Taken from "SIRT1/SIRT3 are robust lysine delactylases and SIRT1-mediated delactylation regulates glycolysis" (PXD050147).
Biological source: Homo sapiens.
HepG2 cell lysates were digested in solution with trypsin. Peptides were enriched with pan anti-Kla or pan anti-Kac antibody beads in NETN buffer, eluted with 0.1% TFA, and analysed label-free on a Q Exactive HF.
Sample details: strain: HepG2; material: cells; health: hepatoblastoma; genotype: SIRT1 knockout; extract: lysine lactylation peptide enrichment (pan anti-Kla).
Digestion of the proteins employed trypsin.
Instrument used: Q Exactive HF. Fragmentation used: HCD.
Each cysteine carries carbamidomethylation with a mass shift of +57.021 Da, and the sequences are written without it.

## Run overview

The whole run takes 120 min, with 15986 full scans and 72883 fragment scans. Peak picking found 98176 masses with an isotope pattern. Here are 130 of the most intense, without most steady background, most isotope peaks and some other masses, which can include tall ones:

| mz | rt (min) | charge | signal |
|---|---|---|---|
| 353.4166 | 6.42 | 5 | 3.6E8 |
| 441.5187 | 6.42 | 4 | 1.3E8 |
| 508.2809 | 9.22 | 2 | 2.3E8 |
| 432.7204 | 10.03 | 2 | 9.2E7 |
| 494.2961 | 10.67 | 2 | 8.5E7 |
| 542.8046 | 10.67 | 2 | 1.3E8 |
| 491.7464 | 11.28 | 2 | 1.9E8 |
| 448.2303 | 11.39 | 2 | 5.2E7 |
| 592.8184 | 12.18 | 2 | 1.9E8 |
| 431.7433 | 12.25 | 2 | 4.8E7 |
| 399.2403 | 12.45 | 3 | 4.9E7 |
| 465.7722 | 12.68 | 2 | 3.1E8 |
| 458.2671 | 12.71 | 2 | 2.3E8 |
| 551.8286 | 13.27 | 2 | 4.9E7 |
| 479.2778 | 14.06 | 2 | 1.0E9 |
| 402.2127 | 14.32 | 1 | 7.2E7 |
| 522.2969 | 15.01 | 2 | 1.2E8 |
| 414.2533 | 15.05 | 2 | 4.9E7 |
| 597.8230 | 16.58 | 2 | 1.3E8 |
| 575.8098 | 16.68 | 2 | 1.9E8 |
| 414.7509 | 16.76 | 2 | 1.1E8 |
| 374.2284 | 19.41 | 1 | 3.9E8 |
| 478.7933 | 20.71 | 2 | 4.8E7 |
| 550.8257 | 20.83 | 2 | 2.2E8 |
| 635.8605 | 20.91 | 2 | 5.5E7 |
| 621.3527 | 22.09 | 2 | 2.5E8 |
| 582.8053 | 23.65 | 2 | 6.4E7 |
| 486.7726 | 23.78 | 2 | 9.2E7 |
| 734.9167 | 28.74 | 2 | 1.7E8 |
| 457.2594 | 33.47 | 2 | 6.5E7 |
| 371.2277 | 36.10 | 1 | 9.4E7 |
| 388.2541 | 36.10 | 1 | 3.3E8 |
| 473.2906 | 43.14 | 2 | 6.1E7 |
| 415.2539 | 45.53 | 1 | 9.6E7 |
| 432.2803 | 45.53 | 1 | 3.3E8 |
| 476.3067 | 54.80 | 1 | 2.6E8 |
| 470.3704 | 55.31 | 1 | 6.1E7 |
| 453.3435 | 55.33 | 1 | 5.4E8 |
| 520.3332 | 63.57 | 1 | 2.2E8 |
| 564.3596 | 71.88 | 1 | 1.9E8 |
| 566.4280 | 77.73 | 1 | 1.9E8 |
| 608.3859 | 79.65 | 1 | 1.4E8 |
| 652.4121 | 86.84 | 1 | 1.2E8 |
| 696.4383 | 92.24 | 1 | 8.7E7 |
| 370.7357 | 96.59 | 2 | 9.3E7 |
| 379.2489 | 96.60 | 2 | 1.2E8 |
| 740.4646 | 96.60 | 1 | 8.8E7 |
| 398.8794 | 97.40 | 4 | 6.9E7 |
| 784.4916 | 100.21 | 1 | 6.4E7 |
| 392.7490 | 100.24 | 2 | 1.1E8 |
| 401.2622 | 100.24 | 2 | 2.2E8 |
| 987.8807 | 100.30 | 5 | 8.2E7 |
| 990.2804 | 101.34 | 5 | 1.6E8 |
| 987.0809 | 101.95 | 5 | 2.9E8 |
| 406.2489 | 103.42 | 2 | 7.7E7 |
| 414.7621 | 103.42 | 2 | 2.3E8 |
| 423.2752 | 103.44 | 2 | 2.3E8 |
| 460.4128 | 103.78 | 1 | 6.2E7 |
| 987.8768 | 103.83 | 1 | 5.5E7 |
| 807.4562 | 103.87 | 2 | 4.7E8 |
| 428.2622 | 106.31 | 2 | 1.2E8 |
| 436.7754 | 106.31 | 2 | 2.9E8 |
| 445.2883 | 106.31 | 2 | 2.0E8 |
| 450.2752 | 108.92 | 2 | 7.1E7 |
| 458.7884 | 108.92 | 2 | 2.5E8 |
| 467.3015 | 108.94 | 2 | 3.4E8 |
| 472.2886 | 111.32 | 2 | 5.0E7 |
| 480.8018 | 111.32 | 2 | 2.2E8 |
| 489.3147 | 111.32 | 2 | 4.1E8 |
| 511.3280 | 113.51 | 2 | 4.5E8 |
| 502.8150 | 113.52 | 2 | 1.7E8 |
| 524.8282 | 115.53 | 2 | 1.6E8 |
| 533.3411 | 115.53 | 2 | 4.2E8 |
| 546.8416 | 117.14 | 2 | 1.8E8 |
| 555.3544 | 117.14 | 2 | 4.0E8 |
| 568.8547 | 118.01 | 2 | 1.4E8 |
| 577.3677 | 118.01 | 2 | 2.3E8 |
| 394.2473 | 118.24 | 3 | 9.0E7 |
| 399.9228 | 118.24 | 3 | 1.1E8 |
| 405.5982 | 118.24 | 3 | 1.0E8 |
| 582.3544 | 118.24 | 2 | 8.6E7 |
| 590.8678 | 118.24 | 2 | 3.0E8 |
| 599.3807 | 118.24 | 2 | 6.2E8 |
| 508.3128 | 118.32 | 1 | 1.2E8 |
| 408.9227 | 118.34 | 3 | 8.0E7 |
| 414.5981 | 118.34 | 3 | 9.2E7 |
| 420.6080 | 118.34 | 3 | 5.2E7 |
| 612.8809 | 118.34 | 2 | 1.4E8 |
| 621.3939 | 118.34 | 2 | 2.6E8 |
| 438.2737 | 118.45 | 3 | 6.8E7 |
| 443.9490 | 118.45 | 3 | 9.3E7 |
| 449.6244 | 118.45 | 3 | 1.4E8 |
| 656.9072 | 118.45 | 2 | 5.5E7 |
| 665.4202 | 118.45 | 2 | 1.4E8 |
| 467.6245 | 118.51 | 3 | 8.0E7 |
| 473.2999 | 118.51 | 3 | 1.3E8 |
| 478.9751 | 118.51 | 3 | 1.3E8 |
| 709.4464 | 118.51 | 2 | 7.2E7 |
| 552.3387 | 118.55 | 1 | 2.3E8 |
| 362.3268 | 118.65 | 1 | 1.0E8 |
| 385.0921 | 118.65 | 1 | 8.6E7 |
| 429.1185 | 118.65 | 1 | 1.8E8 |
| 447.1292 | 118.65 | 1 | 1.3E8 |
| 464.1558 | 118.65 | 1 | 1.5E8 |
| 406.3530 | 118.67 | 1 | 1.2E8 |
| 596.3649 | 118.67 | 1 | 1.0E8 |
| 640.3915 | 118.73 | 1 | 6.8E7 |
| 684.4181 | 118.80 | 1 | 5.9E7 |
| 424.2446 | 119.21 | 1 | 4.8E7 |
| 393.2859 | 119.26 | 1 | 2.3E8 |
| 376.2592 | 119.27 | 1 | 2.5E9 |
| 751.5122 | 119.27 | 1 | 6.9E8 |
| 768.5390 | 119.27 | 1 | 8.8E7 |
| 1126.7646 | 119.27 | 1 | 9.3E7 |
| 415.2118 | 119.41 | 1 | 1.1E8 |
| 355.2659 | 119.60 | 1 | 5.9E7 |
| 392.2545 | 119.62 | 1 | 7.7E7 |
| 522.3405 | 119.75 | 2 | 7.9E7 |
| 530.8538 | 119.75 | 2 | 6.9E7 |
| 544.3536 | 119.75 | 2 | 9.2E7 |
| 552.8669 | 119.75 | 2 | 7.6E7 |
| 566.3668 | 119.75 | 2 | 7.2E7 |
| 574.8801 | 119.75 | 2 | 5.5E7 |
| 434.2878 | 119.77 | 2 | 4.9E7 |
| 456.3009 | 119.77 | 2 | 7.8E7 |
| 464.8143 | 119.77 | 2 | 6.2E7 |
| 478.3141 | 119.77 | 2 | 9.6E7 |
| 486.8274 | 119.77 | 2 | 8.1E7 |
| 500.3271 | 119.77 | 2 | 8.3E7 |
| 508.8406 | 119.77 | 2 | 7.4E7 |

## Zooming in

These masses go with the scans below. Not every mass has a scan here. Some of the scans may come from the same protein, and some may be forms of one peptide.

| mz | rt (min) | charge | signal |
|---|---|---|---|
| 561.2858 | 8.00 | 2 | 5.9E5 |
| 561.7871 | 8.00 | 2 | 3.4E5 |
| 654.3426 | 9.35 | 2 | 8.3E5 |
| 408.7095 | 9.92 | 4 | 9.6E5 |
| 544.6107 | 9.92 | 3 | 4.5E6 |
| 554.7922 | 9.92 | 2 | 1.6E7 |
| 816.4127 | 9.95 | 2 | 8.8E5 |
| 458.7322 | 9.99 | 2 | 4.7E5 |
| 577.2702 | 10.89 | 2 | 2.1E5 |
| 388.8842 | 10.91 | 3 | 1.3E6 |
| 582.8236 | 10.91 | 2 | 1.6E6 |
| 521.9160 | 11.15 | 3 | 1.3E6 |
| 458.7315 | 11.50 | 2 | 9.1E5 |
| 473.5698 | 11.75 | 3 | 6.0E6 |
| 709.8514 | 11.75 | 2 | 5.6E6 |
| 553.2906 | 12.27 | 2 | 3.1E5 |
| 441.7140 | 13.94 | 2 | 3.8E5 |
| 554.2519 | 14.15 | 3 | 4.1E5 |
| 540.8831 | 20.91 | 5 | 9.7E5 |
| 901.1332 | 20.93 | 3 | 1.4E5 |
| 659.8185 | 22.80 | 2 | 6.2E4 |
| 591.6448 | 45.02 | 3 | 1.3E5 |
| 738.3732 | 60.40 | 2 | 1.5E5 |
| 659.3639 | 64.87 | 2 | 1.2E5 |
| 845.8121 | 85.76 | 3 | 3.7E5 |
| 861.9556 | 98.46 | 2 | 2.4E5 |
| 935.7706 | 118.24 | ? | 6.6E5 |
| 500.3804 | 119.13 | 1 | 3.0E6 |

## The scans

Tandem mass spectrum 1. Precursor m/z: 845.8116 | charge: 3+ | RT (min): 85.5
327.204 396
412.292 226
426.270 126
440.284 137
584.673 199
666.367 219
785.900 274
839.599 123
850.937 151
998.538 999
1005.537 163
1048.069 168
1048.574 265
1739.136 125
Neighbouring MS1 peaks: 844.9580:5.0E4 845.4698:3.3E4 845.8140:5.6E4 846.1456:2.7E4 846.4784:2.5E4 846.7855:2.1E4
Matched peaks:
m/z 785.90: y14 2+
m/z 998.54: y17 2+ +PK(lac)K
m/z 1048.07: y18 2+ +V
m/z 327.20: b3 +LVN
m/z 440.28: b4 +I
m/z 412.29: a4
m/z 426.27: internal-PK(lac)K
m/z 1048.57: y18 2+ iso1
Proposed sequence: LVNIVPK(lac)KPPLLDRPGEGSYNR with an M+1 precursor
Est. probability: 0.20
Alternatives: LVNIVPKK(lac)PPLLDRPGEGSYNR with an M+1 precursor, 0.15
Source protein: Periphilin-1 (PPHLN1, Q8NEY8), if the peptide is right

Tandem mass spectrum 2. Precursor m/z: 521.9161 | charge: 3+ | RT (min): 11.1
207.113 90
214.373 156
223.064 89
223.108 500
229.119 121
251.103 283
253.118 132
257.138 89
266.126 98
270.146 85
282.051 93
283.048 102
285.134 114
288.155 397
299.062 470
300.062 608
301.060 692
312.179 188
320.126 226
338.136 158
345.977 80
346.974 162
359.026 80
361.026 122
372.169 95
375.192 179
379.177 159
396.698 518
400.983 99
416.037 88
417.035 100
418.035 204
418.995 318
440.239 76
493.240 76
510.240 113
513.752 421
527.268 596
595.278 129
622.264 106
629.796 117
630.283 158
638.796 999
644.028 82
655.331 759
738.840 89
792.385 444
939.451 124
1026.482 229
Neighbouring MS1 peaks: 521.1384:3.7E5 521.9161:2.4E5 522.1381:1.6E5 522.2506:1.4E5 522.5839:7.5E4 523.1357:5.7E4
Matched peaks:
m/z 312.18: y2 +HR
m/z 440.24: y3 +Q
m/z 527.27: y4 +S
m/z 655.33: y5 +Q
m/z 792.39: y6 +H
m/z 396.70: y6 2+
m/z 939.45: y7 +F
m/z 1026.48: y8 +S
m/z 513.75: y8 2+
m/z 595.28: y9 2+ +Y
m/z 638.80: y10 2+ +S
m/z 738.84: y11 2+ +K(lac)
m/z 288.16: b2 +SK(lac)
m/z 375.19: b3 +S
m/z 510.24: y4-NH3
m/z 629.80: y10-H2O 2+
m/z 630.28: y10-NH3 2+
m/z 270.15: b2-H2O
m/z 223.11: internal-SY-CO
m/z 251.10: internal-SY
m/z 257.14: internal-FH-CO
m/z 266.13: internal-HQ
m/z 285.13: internal-FH
m/z 320.13: internal-SYS-H2O
m/z 338.14: internal-SYS
m/z 372.17: internal-SFH
Proposed sequence: SK(lac)SYSFHQSQHR
Est. probability: 0.75
Alternatives: -
Source protein: Periphilin-1 (PPHLN1, Q8NEY8), if the peptide is right

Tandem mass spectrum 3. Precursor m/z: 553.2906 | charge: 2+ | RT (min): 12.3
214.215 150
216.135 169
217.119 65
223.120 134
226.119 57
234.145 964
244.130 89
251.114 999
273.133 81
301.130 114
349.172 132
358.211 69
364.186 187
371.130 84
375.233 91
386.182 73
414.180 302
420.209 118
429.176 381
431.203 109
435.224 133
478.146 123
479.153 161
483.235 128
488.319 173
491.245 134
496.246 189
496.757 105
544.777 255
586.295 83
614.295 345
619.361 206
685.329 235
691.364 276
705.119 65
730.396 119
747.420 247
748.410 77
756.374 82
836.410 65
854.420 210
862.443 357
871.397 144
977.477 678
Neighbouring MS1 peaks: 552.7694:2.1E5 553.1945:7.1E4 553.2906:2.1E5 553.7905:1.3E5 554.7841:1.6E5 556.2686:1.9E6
Matched peaks:
m/z 375.23: y2 +K(lac)R
m/z 488.32: y3 +L
m/z 619.36: y4 +M
m/z 747.42: y5 +Q
m/z 862.44: y6 +D
m/z 977.48: y7 +D
m/z 244.13: b2 +KD
m/z 358.21: y2-NH3
m/z 730.40: y5-NH3
m/z 226.12: b2-H2O
m/z 216.14: a2
m/z 544.78: prec-NH3 2+
Proposed sequence: KDDQMLK(lac)R
Est. probability: 0.90
Alternatives: -
Source protein: Importin subunit alpha-1 (KPNA2, P52292)

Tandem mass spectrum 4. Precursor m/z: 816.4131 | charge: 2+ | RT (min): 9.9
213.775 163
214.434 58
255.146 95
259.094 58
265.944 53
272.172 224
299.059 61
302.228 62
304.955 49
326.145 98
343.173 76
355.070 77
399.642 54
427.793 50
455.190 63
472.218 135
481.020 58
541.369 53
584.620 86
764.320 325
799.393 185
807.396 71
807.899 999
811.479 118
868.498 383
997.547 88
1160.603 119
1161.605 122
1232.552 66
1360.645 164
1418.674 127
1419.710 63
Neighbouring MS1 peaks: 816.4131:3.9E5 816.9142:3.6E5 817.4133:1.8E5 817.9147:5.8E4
Matched peaks:
m/z 272.17: y2 +PR
m/z 811.48: y6
m/z 868.50: y7 +G
m/z 997.55: y8 +E
m/z 1160.60: y9 +Y
m/z 1418.67: y11 +EE
m/z 343.17: b3 +GRE
m/z 472.22: b4 +E
m/z 764.32: b6 +YE
m/z 1232.55: b10
m/z 1360.65: b11 +K
m/z 255.15: y2-NH3
m/z 326.15: b3-NH3
m/z 455.19: b4-NH3
m/z 807.40: prec-H2O 2+
m/z 807.90: prec-NH3 2+
m/z 259.09: internal-EE
m/z 1161.61: y9 iso1
Proposed sequence: GREEYEGPNK(lac)KPR
Est. probability: 0.60
Alternatives: GREEYEGPNKK(lac)PR, 0.10
Source protein: Splicing factor, proline- and glutamine-rich (SFPQ, P23246), if the peptide is right

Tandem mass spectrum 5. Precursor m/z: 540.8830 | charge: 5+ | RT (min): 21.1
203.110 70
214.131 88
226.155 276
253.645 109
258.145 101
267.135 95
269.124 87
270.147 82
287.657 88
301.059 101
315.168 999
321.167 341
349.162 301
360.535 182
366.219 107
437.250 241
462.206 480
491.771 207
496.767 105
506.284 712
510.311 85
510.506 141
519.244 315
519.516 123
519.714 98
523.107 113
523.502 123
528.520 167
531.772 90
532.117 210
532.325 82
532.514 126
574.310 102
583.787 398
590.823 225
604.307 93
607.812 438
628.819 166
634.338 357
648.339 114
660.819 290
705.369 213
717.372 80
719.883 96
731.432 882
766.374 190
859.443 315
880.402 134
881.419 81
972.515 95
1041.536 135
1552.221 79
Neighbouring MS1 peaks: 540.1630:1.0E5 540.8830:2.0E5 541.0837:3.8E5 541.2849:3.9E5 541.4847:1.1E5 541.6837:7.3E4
Matched peaks:
m/z 506.28: y4
m/z 253.65: y4 2+
m/z 731.43: y6 +PK
m/z 366.22: y6 2+
m/z 491.77: y9 2+ +GGH
m/z 360.54: y10 3+ +P
m/z 590.82: y11 2+ +T
m/z 634.34: y12 2+ +S
m/z 315.17: b3 +GGK(lac)
m/z 462.21: b4 +M(ox)
m/z 583.79: b13 2+
m/z 660.82: b15 2+ +PG
m/z 717.37: b16 2+ +L
m/z 881.42: b9-NH3
m/z 226.16: internal-PK
m/z 258.15: internal-GK(lac)
m/z 269.12: internal-PGGG
m/z 349.16: internal-PGGH
m/z 437.25: internal-PGGPK
m/z 574.31: internal-PGGHPK
Proposed sequence: GGK(lac)M(ox)PGGPKPGGGPGLSTPGGHPKPPHR
Est. probability: 0.35
Alternatives: -
Source protein: Splicing factor, proline- and glutamine-rich (SFPQ, P23246), if the peptide is right

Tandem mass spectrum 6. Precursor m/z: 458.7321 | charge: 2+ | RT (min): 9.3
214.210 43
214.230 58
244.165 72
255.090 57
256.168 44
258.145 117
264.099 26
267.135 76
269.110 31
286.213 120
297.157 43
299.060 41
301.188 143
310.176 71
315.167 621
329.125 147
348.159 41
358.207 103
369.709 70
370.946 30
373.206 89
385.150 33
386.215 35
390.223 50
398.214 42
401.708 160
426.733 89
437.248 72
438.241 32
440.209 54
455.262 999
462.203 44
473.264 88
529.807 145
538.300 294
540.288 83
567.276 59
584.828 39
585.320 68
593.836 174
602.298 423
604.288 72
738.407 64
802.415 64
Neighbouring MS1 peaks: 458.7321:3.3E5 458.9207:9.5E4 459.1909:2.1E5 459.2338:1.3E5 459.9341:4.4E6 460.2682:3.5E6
Matched peaks:
m/z 244.17: y2 +PK
m/z 301.19: y3 +G
m/z 358.21: y4 +G
m/z 455.26: y5 +P
m/z 602.30: y6 +M(ox)
m/z 802.42: y7 +K(lac)
m/z 401.71: y7 2+
m/z 315.17: b3 +GGK(lac)
m/z 462.20: b4 +M(ox)
m/z 538.30: y6-CH4SO
m/z 369.71: y7-CH4SO 2+
m/z 297.16: b3-H2O
m/z 426.73: prec-CH4SO 2+
m/z 258.15: internal-GK(lac)
m/z 348.16: internal-K(lac)M(ox)
Proposed sequence: GGK(lac)M(ox)PGGPK
Est. probability: 0.90
Alternatives: -
Source protein: Splicing factor, proline- and glutamine-rich (SFPQ, P23246)

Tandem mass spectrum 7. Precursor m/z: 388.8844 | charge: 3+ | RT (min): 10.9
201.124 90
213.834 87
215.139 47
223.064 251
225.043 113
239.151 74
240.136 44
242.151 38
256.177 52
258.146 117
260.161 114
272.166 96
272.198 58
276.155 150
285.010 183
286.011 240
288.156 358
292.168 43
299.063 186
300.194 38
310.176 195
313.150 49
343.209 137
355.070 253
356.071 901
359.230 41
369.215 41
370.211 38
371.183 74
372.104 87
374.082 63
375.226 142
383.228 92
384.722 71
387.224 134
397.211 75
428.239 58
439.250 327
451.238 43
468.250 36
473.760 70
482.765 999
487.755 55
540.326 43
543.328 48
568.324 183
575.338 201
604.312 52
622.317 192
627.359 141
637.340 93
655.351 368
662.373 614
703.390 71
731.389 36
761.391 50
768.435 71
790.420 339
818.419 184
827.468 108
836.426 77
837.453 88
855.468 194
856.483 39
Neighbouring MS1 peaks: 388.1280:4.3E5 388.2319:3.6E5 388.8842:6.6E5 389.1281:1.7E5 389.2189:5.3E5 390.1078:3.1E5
Matched peaks:
m/z 310.18: y2 +YK
m/z 397.21: y3 +S
m/z 468.25: y4 +A
m/z 622.32: y6 +PG
m/z 439.25: y8 2+ +VR
m/z 482.77: y9 2+ +S
m/z 288.16: b2 +K(lac)S
m/z 387.22: b3 +V
m/z 543.33: b4 +R
m/z 272.17: b4 2+
m/z 768.44: b7 +PGA
m/z 384.72: b7 2+
m/z 855.47: b8 +S
m/z 428.24: b8 2+
m/z 292.17: y2-H2O
m/z 604.31: y6-H2O
m/z 761.39: y7-NH3
m/z 473.76: y9-H2O 2+
m/z 369.22: b3-H2O
m/z 837.45: b8-H2O
m/z 260.16: a2
m/z 359.23: a3
m/z 313.15: internal-PGAS
m/z 343.21: internal-SVR
Proposed sequence: K(lac)SVRPGASYK
Est. probability: 0.75
Alternatives: -
Source protein: Periphilin-1 (PPHLN1, Q8NEY8), if the peptide is right

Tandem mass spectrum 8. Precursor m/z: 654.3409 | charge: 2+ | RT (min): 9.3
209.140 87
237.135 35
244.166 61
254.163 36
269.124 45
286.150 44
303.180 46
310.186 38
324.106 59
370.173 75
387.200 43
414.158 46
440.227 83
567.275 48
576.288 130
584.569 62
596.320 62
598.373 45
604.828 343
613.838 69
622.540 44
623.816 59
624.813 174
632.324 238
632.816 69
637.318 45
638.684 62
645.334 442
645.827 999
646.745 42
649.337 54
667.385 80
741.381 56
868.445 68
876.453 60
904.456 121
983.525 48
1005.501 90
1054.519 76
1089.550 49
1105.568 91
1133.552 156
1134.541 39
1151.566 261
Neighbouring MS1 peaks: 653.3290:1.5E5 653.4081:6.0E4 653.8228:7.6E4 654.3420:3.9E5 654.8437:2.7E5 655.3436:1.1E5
Matched peaks:
m/z 303.18: y2 +QR
m/z 868.45: y6
m/z 1054.52: y8 +GE
m/z 1151.57: y9 +P
m/z 576.29: y9 2+
m/z 254.16: b2 +RP
m/z 440.23: b4 +GE
m/z 741.38: b6 +K(lac)T
m/z 904.46: b7 +Y
m/z 1005.50: b8 +T
m/z 1133.55: b9 +Q
m/z 567.28: b9 2+
m/z 286.15: y2-NH3
m/z 387.20: y3-NH3
m/z 1134.54: y9-NH3
m/z 237.14: b2-NH3
m/z 876.45: a7
m/z 1105.57: a9
m/z 645.33: prec-H2O 2+
m/z 645.83: prec-NH3 2+
Proposed sequence: RPGEK(lac)TYTQR
Est. probability: 0.75
Alternatives: -
Source protein: Splicing factor, proline- and glutamine-rich (SFPQ, P23246), if the peptide is right

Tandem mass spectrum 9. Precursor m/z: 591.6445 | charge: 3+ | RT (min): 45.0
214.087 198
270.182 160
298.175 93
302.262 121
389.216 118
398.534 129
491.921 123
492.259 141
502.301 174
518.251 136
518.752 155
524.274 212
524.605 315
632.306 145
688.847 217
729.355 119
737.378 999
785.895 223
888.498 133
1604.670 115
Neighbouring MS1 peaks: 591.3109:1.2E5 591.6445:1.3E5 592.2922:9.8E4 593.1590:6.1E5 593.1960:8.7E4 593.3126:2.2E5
Matched peaks:
m/z 518.25: y9 2+
m/z 632.31: y11 2+ +LD
m/z 688.85: y12 2+ +L
m/z 737.38: y13 2+ +P
m/z 491.92: y13 3+
m/z 785.90: y14 2+ +P
m/z 298.18: b2 +K(lac)P
m/z 270.18: a2
m/z 492.26: y13 3+ iso1
m/z 518.75: y9 2+ iso1
Proposed sequence: K(lac)PPLLDRPGEGSYNR with an M+2 precursor
Est. probability: 0.40
Alternatives: -
Source protein: Periphilin-1 (PPHLN1, Q8NEY8), if the peptide is right

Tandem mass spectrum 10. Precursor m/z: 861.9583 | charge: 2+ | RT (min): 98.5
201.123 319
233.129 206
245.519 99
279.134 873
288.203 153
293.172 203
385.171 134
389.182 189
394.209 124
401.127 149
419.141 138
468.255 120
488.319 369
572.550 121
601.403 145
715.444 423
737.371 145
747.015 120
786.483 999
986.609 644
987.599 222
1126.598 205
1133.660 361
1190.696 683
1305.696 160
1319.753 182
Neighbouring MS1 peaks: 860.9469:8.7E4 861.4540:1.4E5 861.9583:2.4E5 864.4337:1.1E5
Matched peaks:
m/z 288.20: y2 +LR
m/z 488.32: y4 +SL
m/z 601.40: y5 +L
m/z 715.44: y6 +N
m/z 786.48: y7 +A
m/z 1133.66: y9 +FK(lac)
m/z 1190.70: y10 +G
m/z 201.12: b2 +IS
m/z 385.17: b4-H2O
m/z 419.14: internal-SDSE
Proposed sequence: ISDSEGFK(lac)ANLSLLR with an M+1 precursor
Est. probability: 0.90
Alternatives: -
Source protein: Splicing factor, proline- and glutamine-rich (SFPQ, P23246)

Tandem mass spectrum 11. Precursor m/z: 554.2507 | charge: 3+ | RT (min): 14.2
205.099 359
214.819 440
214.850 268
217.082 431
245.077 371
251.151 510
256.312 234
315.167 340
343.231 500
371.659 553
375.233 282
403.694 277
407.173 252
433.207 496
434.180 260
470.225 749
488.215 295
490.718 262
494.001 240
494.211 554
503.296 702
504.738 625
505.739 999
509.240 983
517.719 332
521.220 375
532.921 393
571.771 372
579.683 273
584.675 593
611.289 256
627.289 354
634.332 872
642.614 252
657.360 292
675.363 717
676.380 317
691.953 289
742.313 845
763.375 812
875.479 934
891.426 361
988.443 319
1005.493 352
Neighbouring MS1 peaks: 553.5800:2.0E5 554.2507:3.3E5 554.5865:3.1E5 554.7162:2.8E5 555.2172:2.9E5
Matched peaks:
m/z 375.23: y2 +K(lac)R
m/z 503.30: y3 +Q
m/z 634.33: y4 +M
m/z 763.38: y5 +E
m/z 891.43: y6 +Q
m/z 1005.49: y7 +N
m/z 571.77: y8 2+ +H
m/z 988.44: y7-NH3
m/z 532.92: prec-CH4SO 3+
Proposed sequence: M(ox)EELHNQEMQK(lac)R
Est. probability: 0.90
Alternatives: -
Source protein: Splicing factor, proline- and glutamine-rich (SFPQ, P23246)

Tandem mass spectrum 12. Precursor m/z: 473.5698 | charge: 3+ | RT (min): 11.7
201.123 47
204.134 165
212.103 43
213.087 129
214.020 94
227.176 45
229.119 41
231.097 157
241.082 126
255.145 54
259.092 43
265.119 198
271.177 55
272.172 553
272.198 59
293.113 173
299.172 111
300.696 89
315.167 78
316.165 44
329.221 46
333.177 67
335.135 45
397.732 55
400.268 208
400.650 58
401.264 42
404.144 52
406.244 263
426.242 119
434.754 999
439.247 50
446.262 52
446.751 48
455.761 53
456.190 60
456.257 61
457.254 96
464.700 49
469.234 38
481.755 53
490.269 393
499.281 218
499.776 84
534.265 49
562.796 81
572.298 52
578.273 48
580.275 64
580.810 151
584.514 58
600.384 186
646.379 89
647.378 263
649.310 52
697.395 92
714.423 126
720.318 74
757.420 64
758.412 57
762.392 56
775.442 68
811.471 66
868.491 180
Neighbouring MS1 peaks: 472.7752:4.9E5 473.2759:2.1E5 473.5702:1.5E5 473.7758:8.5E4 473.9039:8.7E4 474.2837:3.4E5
Matched peaks:
m/z 272.17: y2 +PR
m/z 400.27: y3 +K
m/z 600.38: y4 +K(lac)
m/z 300.70: y4 2+
m/z 714.42: y5 +N
m/z 811.47: y6 +P
m/z 406.24: y6 2+
m/z 868.49: y7 +G
m/z 434.75: y7 2+
m/z 499.28: y8 2+ +E
m/z 580.81: y9 2+ +Y
m/z 259.09: b2 +EE
m/z 255.15: y2-NH3
m/z 697.40: y5-NH3
m/z 397.73: y6-NH3 2+
m/z 426.24: y7-NH3 2+
m/z 490.27: y8-H2O 2+
m/z 572.30: y9-NH3 2+
m/z 241.08: b2-H2O
m/z 404.14: b3-H2O
m/z 231.10: a2
m/z 212.10: internal-PN
m/z 265.12: internal-EY-CO
m/z 293.11: internal-EY
m/z 315.17: internal-NK(lac)
m/z 329.22: internal-K(lac)K
Proposed sequence: EEYEGPNK(lac)KPR
Est. probability: 0.70
Alternatives: -
Source protein: Splicing factor, proline- and glutamine-rich (SFPQ, P23246), if the peptide is right

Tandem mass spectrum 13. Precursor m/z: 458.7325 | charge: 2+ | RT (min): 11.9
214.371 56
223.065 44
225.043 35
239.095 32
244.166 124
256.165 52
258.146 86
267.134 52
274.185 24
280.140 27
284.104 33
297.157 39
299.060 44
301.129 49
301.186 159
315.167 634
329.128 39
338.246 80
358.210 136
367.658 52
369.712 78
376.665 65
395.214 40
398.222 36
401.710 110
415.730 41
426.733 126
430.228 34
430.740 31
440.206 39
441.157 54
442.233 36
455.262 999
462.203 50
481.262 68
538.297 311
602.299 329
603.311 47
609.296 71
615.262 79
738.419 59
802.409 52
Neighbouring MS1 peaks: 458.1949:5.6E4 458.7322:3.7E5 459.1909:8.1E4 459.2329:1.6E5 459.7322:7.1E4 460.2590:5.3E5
The same precursor as scan 6, but 3 min later. Recurring here: that scan's b4, y2, y3, y4, y5, y6, y7 and y7 2+.
Matched peaks:
m/z 244.17: y2 +PK
m/z 301.19: y3 +G
m/z 358.21: y4 +G
m/z 455.26: y5 +P
m/z 602.30: y6 +M(ox)
m/z 802.41: y7 +K(lac)
m/z 401.71: y7 2+
m/z 315.17: b3 +GGK(lac)
m/z 462.20: b4 +M(ox)
m/z 538.30: y6-CH4SO
m/z 738.42: y7-CH4SO
m/z 369.71: y7-CH4SO 2+
m/z 297.16: b3-H2O
m/z 609.30: b7-CH4SO
m/z 426.73: prec-CH4SO 2+
m/z 258.15: internal-GK(lac)
Proposed sequence: GGK(lac)M(ox)PGGPK
Est. probability: 0.90
Alternatives: -
Source protein: Splicing factor, proline- and glutamine-rich (SFPQ, P23246)

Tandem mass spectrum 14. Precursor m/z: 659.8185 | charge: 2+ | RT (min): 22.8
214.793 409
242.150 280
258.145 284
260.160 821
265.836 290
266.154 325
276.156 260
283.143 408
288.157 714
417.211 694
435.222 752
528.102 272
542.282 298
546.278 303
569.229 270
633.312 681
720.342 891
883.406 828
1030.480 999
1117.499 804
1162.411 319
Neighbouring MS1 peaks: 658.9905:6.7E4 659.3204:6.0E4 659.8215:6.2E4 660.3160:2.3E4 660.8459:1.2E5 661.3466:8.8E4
Matched peaks:
m/z 546.28: y4
m/z 633.31: y5 +S
m/z 720.34: y6 +S
m/z 883.41: y7 +Y
m/z 1030.48: y8 +F
m/z 1117.50: y9 +S
m/z 288.16: b2 +K(lac)S
m/z 435.22: b3 +F
m/z 417.21: b3-H2O
m/z 260.16: a2
Proposed sequence: K(lac)SFYSSHYAR with an M+1 precursor
Est. probability: 0.90
Alternatives: -
Source protein: Periphilin-1 (PPHLN1, Q8NEY8)

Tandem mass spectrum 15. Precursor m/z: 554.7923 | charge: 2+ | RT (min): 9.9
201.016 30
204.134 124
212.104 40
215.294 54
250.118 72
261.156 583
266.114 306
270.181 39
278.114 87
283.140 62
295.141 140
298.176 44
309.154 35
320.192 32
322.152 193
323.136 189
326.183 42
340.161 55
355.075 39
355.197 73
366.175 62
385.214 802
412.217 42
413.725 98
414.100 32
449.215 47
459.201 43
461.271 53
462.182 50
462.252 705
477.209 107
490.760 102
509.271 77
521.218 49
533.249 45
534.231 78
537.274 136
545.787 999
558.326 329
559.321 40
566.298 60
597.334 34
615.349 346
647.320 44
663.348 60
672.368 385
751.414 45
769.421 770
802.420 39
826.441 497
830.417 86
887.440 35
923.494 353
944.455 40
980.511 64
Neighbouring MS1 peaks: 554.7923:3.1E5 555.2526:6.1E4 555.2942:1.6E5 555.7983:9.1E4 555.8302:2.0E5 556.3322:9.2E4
Matched peaks:
m/z 204.13: y2 +GK
m/z 261.16: y3 +G
m/z 461.27: y4 +K(lac)
m/z 558.33: y5 +P
m/z 615.35: y6 +G
m/z 672.37: y7 +G
m/z 769.42: y8 +P
m/z 385.21: y8 2+
m/z 826.44: y9 +G
m/z 413.73: y9 2+
m/z 923.49: y10 +P
m/z 462.25: y10 2+
m/z 980.51: y11 +G
m/z 490.76: y11 2+
m/z 283.14: b3 +QGP
m/z 340.16: b4 +G
m/z 266.11: b3-NH3
m/z 322.15: b4-H2O
m/z 323.14: b4-NH3
m/z 477.21: b6-NH3
m/z 533.25: b7-H2O
m/z 534.23: b7-NH3
m/z 830.42: b9-H2O
m/z 887.44: b10-H2O
m/z 944.46: b11-H2O
m/z 545.79: prec-H2O 2+
m/z 212.10: internal-GPG
m/z 270.18: internal-PK(lac)-CO
m/z 298.18: internal-PK(lac)
m/z 309.15: internal-GPGP
m/z 355.20: internal-GPK(lac)
m/z 366.18: internal-PGPGG
m/z 412.22: internal-GGPK(lac)
m/z 509.27: internal-PGGPK(lac)
Proposed sequence: QGPGPGGPK(lac)GGK
Est. probability: 0.75
Alternatives: -
Source protein: Splicing factor, proline- and glutamine-rich (SFPQ, P23246), if the peptide is right

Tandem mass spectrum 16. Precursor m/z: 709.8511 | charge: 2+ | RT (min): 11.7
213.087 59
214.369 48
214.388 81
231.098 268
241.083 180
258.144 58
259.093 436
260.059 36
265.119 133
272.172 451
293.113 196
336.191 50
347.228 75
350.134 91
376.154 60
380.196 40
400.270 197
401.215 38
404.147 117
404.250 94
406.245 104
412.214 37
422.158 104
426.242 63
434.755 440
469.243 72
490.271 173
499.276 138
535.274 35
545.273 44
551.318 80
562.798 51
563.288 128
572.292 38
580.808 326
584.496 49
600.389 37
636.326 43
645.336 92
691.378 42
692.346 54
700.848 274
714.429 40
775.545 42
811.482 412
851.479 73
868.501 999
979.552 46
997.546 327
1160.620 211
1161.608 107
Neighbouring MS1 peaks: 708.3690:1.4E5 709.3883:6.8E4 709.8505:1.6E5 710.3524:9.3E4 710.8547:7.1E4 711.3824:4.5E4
Matched peaks:
m/z 272.17: y2 +PR
m/z 400.27: y3 +K
m/z 600.39: y4 +K(lac)
m/z 714.43: y5 +N
m/z 811.48: y6 +P
m/z 406.25: y6 2+
m/z 868.50: y7 +G
m/z 434.76: y7 2+
m/z 997.55: y8 +E
m/z 499.28: y8 2+
m/z 1160.62: y9 +Y
m/z 580.81: y9 2+
m/z 645.34: y10 2+ +E
m/z 259.09: b2 +EE
m/z 422.16: b3 +Y
m/z 851.48: y7-NH3
m/z 426.24: y7-NH3 2+
m/z 490.27: y8-H2O 2+
m/z 572.29: y9-NH3 2+
m/z 636.33: y10-H2O 2+
m/z 241.08: b2-H2O
m/z 404.15: b3-H2O
m/z 231.10: a2
m/z 700.85: prec-H2O 2+
m/z 265.12: internal-EY-CO
m/z 293.11: internal-EY
m/z 350.13: internal-YEG
m/z 469.24: internal-GPNK(lac)
Proposed sequence: EEYEGPNK(lac)KPR
Est. probability: 0.75
Alternatives: -
Source protein: Splicing factor, proline- and glutamine-rich (SFPQ, P23246), if the peptide is right

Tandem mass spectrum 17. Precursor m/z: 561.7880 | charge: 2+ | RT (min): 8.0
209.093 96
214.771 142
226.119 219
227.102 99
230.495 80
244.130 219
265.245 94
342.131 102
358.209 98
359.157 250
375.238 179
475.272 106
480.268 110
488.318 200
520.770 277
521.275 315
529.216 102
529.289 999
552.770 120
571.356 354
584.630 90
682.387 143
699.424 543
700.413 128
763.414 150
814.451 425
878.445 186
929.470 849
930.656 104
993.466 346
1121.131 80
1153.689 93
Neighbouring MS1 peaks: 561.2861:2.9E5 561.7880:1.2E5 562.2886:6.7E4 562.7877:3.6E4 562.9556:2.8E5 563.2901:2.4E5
Matched peaks:
m/z 375.24: y2 +K(lac)R
m/z 488.32: y3 +L
m/z 763.41: y5 +QM(ox)
m/z 878.45: y6 +D
m/z 993.47: y7 +D
m/z 244.13: b2 +KD
m/z 359.16: b3 +D
m/z 358.21: y2-NH3
m/z 571.36: y4-CH4SO
m/z 929.47: y7-CH4SO
m/z 226.12: b2-H2O
m/z 227.10: b2-NH3
m/z 342.13: b3-NH3
m/z 529.29: prec-CH4SO 2+
m/z 552.77: prec-NH3 2+
Proposed sequence: KDDQM(ox)LK(lac)R with an M+1 precursor
Est. probability: 0.90
Alternatives: -
Source protein: Importin subunit alpha-1 (KPNA2, P52292)

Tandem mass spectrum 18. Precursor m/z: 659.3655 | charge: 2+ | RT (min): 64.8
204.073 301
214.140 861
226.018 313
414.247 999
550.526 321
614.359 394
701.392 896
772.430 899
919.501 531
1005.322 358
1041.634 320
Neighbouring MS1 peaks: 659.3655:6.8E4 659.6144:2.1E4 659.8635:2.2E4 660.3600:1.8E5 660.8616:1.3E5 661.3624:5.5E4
Matched peaks:
m/z 414.25: y4
m/z 614.36: y5 +K(lac)
m/z 701.39: y6 +S
m/z 772.43: y7 +A
m/z 919.50: y8 +F
Proposed sequence: GIVEFASK(lac)PAAR
Est. probability: 0.40
Alternatives: -
Source protein: Splicing factor, proline- and glutamine-rich (SFPQ, P23246), if the peptide is right

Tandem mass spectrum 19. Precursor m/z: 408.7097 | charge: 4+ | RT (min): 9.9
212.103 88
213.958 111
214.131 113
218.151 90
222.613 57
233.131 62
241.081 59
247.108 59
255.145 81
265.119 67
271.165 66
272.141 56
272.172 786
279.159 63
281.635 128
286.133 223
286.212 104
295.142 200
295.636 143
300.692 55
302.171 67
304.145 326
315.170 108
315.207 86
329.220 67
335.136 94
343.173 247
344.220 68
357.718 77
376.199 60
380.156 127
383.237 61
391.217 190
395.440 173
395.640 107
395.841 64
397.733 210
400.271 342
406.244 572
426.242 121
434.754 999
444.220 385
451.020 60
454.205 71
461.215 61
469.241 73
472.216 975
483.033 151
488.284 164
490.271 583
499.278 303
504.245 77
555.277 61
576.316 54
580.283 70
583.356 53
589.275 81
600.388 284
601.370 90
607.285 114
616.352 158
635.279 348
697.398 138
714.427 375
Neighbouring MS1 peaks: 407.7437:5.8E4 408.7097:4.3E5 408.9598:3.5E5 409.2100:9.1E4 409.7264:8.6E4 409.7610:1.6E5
Matched peaks:
m/z 272.17: y2 +PR
m/z 400.27: y3 +K
m/z 600.39: y4 +K(lac)
m/z 300.69: y4 2+
m/z 714.43: y5 +N
m/z 357.72: y5 2+
m/z 406.24: y6 2+ +P
m/z 271.17: y6 3+
m/z 434.75: y7 2+ +G
m/z 499.28: y8 2+ +E
m/z 214.13: b2 +GR
m/z 343.17: b3 +E
m/z 472.22: b4 +E
m/z 635.28: b5 +Y
m/z 255.15: y2-NH3
m/z 383.24: y3-NH3
m/z 583.36: y4-NH3
m/z 697.40: y5-NH3
m/z 397.73: y6-NH3 2+
m/z 426.24: y7-NH3 2+
m/z 490.27: y8-H2O 2+
m/z 454.21: b4-H2O
m/z 444.22: a4
m/z 607.29: a5
m/z 212.10: internal-PN
m/z 329.22: internal-K(lac)K
m/z 469.24: internal-GPNK(lac)
Proposed sequence: GREEYEGPNK(lac)KPR
Est. probability: 0.70
Alternatives: -
Source protein: Splicing factor, proline- and glutamine-rich (SFPQ, P23246), if the peptide is right

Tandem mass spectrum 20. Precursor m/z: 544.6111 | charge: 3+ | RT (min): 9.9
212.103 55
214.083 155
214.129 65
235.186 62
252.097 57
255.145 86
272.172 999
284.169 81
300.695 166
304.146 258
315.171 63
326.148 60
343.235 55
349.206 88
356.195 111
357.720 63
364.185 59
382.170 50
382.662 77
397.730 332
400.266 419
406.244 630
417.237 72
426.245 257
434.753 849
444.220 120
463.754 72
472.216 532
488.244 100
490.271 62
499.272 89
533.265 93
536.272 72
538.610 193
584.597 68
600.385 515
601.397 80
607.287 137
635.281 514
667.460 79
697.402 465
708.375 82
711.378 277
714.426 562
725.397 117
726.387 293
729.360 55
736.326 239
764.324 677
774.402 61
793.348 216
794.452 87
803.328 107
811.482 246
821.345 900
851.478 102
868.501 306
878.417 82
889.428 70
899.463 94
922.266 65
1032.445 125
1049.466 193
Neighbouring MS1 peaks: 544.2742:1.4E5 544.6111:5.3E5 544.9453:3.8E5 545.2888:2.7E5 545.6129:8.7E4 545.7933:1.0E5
Matched peaks:
m/z 272.17: y2 +PR
m/z 400.27: y3 +K
m/z 600.39: y4 +K(lac)
m/z 300.70: y4 2+
m/z 714.43: y5 +N
m/z 357.72: y5 2+
m/z 811.48: y6 +P
m/z 406.24: y6 2+
m/z 868.50: y7 +G
m/z 434.75: y7 2+
m/z 499.27: y8 2+ +E
m/z 214.13: b2 +GR
m/z 472.22: b4 +EE
m/z 635.28: b5 +Y
m/z 764.32: b6 +E
m/z 382.66: b6 2+
m/z 821.35: b7 +G
m/z 1032.45: b9 +PN
m/z 729.36: b12 2+ +K(lac)KP
m/z 255.15: y2-NH3
m/z 697.40: y5-NH3
m/z 349.21: y5-NH3 2+
m/z 794.45: y6-NH3
m/z 397.73: y6-NH3 2+
m/z 851.48: y7-NH3
m/z 426.25: y7-NH3 2+
m/z 490.27: y8-H2O 2+
m/z 326.15: b3-NH3
m/z 803.33: b7-H2O
m/z 444.22: a4
m/z 607.29: a5
m/z 736.33: a6
m/z 793.35: a7
m/z 538.61: prec-H2O 3+
m/z 212.10: internal-PN
Proposed sequence: GREEYEGPNK(lac)KPR
Est. probability: 0.60
Alternatives: GREEYEGPNKK(lac)PR, 0.15
Source protein: Splicing factor, proline- and glutamine-rich (SFPQ, P23246), if the peptide is right

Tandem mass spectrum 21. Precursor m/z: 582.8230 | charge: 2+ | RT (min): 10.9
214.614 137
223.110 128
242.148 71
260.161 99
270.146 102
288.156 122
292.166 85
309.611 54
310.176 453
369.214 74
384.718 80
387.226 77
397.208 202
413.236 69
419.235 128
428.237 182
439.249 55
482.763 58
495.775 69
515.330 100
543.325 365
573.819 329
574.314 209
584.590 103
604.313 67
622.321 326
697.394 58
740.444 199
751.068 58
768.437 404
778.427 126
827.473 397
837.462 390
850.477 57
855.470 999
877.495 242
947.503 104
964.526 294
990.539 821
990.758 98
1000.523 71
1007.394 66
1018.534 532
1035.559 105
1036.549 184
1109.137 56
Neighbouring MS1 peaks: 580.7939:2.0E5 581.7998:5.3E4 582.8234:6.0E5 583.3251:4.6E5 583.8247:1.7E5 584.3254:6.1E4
Matched peaks:
m/z 310.18: y2 +YK
m/z 397.21: y3 +S
m/z 622.32: y6 +PGA
m/z 778.43: y7 +R
m/z 877.50: y8 +V
m/z 439.25: y8 2+
m/z 964.53: y9 +S
m/z 482.76: y9 2+
m/z 288.16: b2 +K(lac)S
m/z 387.23: b3 +V
m/z 543.33: b4 +R
m/z 697.39: b6 +PG
m/z 768.44: b7 +A
m/z 384.72: b7 2+
m/z 855.47: b8 +S
m/z 428.24: b8 2+
m/z 1018.53: b9 +Y
m/z 292.17: y2-H2O
m/z 604.31: y6-H2O
m/z 947.50: y9-NH3
m/z 270.15: b2-H2O
m/z 369.21: b3-H2O
m/z 837.46: b8-H2O
m/z 419.24: b8-H2O 2+
m/z 1000.52: b9-H2O
m/z 260.16: a2
m/z 515.33: a4
m/z 740.44: a7
m/z 827.47: a8
m/z 990.54: a9
m/z 573.82: prec-H2O 2+
m/z 574.31: prec-NH3 2+
Proposed sequence: K(lac)SVRPGASYK
Est. probability: 0.75
Alternatives: -
Source protein: Periphilin-1 (PPHLN1, Q8NEY8), if the peptide is right

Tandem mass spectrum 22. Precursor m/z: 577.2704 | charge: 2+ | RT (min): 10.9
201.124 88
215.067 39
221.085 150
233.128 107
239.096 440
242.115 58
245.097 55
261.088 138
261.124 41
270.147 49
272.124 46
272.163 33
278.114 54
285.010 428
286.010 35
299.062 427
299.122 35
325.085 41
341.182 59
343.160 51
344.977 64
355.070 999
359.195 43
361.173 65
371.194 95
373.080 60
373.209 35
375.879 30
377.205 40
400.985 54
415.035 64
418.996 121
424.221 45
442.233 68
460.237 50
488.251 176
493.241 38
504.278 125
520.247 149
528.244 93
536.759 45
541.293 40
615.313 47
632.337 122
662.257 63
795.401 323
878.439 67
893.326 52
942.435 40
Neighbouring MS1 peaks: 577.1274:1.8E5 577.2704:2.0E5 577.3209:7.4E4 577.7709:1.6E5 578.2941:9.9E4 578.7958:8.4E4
Matched peaks:
m/z 504.28: y3 +K(lac)ER
m/z 632.34: y4 +Q
m/z 795.40: y5 +Y
m/z 942.44: y6 +M(ox)
m/z 520.25: y7 2+ +P
m/z 615.31: y4-NH3
m/z 878.44: y6-CH4SO
m/z 488.25: y7-CH4SO 2+
Proposed sequence: NPM(ox)YQK(lac)ER
Est. probability: 0.40
Alternatives: -
Source protein: Splicing factor, proline- and glutamine-rich (SFPQ, P23246), if the peptide is right

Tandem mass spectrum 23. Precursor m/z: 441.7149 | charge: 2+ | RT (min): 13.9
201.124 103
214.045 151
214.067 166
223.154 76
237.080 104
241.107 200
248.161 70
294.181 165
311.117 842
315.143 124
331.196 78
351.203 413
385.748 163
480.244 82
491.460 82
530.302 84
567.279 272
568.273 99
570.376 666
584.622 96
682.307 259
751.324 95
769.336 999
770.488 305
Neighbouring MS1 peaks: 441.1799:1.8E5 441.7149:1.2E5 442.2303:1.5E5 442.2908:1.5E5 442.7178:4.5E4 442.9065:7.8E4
Matched peaks:
m/z 294.18: y2 +FK
m/z 351.20: y3 +G
m/z 480.24: y4 +E
m/z 567.28: y5 +S
m/z 682.31: y6 +D
m/z 769.34: y7 +S
m/z 201.12: b2 +IS
m/z 751.32: y7-H2O
Proposed sequence: ISDSEGFK
Est. probability: 0.99
Alternatives: -
Source protein: Splicing factor, proline- and glutamine-rich (SFPQ, P23246)

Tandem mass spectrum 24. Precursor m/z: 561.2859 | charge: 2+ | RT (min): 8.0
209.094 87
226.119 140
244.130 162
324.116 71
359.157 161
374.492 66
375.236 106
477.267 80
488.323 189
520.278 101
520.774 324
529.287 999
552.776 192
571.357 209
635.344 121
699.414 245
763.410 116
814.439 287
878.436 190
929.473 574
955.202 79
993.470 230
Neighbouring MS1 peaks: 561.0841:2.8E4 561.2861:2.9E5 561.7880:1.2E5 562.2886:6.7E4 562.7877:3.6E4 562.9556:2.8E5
Relative to scan 3, this peptide measures about 15.99 Da heavier. Recurring here: scan 3's b2, y2 and y3. Shifted by that mass: that scan's y4 to 635.34, y5 to 763.41, y6 to 878.44, y7 to 993.47.
Matched peaks:
m/z 375.24: y2 +K(lac)R
m/z 488.32: y3 +L
m/z 635.34: y4 +M(ox)
m/z 763.41: y5 +Q
m/z 878.44: y6 +D
m/z 993.47: y7 +D
m/z 244.13: b2 +KD
m/z 359.16: b3 +D
m/z 571.36: y4-CH4SO
m/z 699.41: y5-CH4SO
m/z 814.44: y6-CH4SO
m/z 929.47: y7-CH4SO
m/z 226.12: b2-H2O
m/z 529.29: prec-CH4SO 2+
m/z 552.78: prec-NH3 2+
Proposed sequence: KDDQM(ox)LK(lac)R
Est. probability: 0.75
Alternatives: -
Source protein: Importin subunit alpha-1 (KPNA2, P52292), if the peptide is right

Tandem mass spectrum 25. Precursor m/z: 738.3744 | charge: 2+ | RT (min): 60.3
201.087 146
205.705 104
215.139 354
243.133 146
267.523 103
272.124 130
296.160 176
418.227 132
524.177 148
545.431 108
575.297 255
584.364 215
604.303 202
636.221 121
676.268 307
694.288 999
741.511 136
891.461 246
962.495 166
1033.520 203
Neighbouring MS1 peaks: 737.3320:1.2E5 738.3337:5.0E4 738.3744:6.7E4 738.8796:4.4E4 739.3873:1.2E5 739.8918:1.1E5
Matched peaks:
m/z 418.23: y4
m/z 604.30: y5 +W
m/z 891.46: y7 +SK(lac)
m/z 962.50: y8 +A
m/z 1033.52: y9 +A
m/z 243.13: b2 +EL
m/z 296.16: b3-H2O
m/z 215.14: a2
m/z 272.12: internal-AEA
Proposed sequence: ELAEAASK(lac)WAAEK
Est. probability: 0.90
Alternatives: -
Source protein: Periphilin-1 (PPHLN1, Q8NEY8)

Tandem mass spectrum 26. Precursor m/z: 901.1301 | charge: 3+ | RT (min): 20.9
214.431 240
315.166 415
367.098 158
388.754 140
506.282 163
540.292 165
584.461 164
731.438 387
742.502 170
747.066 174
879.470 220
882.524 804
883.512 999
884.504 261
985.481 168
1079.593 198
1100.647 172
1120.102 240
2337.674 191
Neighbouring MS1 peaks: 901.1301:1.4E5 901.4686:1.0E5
Matched peaks:
m/z 506.28: y4
m/z 731.44: y6 +PK
m/z 1079.59: y10
m/z 540.29: y10 2+
m/z 1120.10: y24 2+
m/z 315.17: b3 +GGK(lac)
m/z 985.48: b22 2+
m/z 879.47: prec-CH4SO 3+
Proposed sequence: GGK(lac)M(ox)PGGPKPGGGPGLSTPGGHPKPPHR with an M+1 precursor
Est. probability: 0.40
Alternatives: -
Source protein: Splicing factor, proline- and glutamine-rich (SFPQ, P23246), if the peptide is right

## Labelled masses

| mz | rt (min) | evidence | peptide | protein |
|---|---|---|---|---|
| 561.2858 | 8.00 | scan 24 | KDDQM(ox)LK(lac)R (uncertain) | KPNA2, if the peptide is right |
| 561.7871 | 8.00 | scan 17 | KDDQM(ox)LK(lac)R with an M+1 precursor | KPNA2 |
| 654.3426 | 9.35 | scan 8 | RPGEK(lac)TYTQR (uncertain) | SFPQ, if the peptide is right |
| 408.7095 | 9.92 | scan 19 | GREEYEGPNK(lac)KPR (uncertain) | SFPQ, if the peptide is right |
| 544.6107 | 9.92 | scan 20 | GREEYEGPNK(lac)KPR (uncertain) | SFPQ, if the peptide is right |
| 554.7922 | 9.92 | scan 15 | QGPGPGGPK(lac)GGK (uncertain) | SFPQ, if the peptide is right |
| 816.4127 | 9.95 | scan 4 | GREEYEGPNK(lac)KPR (uncertain) | SFPQ, if the peptide is right |
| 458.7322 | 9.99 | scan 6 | GGK(lac)M(ox)PGGPK | SFPQ |
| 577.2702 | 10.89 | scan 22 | NPM(ox)YQK(lac)ER (only a guess) | SFPQ, if the peptide is right |
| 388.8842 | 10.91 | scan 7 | K(lac)SVRPGASYK (uncertain) | PPHLN1, if the peptide is right |
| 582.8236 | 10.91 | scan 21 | K(lac)SVRPGASYK (uncertain) | PPHLN1, if the peptide is right |
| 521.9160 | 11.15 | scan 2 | SK(lac)SYSFHQSQHR (uncertain) | PPHLN1, if the peptide is right |
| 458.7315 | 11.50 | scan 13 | GGK(lac)M(ox)PGGPK | SFPQ |
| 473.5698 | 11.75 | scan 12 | EEYEGPNK(lac)KPR (uncertain) | SFPQ, if the peptide is right |
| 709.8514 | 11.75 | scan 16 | EEYEGPNK(lac)KPR (uncertain) | SFPQ, if the peptide is right |
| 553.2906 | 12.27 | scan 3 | KDDQMLK(lac)R | KPNA2 |
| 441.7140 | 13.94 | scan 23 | ISDSEGFK | SFPQ |
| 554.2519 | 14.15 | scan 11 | M(ox)EELHNQEMQK(lac)R | SFPQ |
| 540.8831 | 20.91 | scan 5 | GGK(lac)M(ox)PGGPKPGGGPGLSTPGGHPKPPHR (only a guess) | SFPQ, if the peptide is right |
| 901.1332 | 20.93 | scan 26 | GGK(lac)M(ox)PGGPKPGGGPGLSTPGGHPKPPHR with an M+1 precursor (only a guess) | SFPQ, if the peptide is right |
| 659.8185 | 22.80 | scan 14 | K(lac)SFYSSHYAR with an M+1 precursor | PPHLN1 |
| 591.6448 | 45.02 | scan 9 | K(lac)PPLLDRPGEGSYNR with an M+2 precursor (only a guess) | PPHLN1, if the peptide is right |
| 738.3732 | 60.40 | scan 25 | ELAEAASK(lac)WAAEK | PPHLN1 |
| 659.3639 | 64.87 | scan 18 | GIVEFASK(lac)PAAR (only a guess) | SFPQ, if the peptide is right |
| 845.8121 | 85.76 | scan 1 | LVNIVPK(lac)KPPLLDRPGEGSYNR with an M+1 precursor (only a guess) | PPHLN1, if the peptide is right |
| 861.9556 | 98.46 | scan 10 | ISDSEGFK(lac)ANLSLLR with an M+1 precursor | SFPQ |
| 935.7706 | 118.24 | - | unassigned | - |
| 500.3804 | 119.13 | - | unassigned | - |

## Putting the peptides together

- Scans 6, 10, 11, 13 and 23: 4 peptides of Splicing factor, proline- and glutamine-rich (SFPQ, P23246). These scans cover residues 209-217, 272-286 and 549-560 of its 707 residues. Scans 4, 5, 8, 12, 15, 16, 18, 19, 20, 22 and 26 may belong here too.
- Scans 14 and 25: 2 peptides of Periphilin-1 (PPHLN1, Q8NEY8). These scans cover residues 109-118 and 228-240 of its 458 residues. Scans 1, 2, 7, 9 and 21 may belong here too.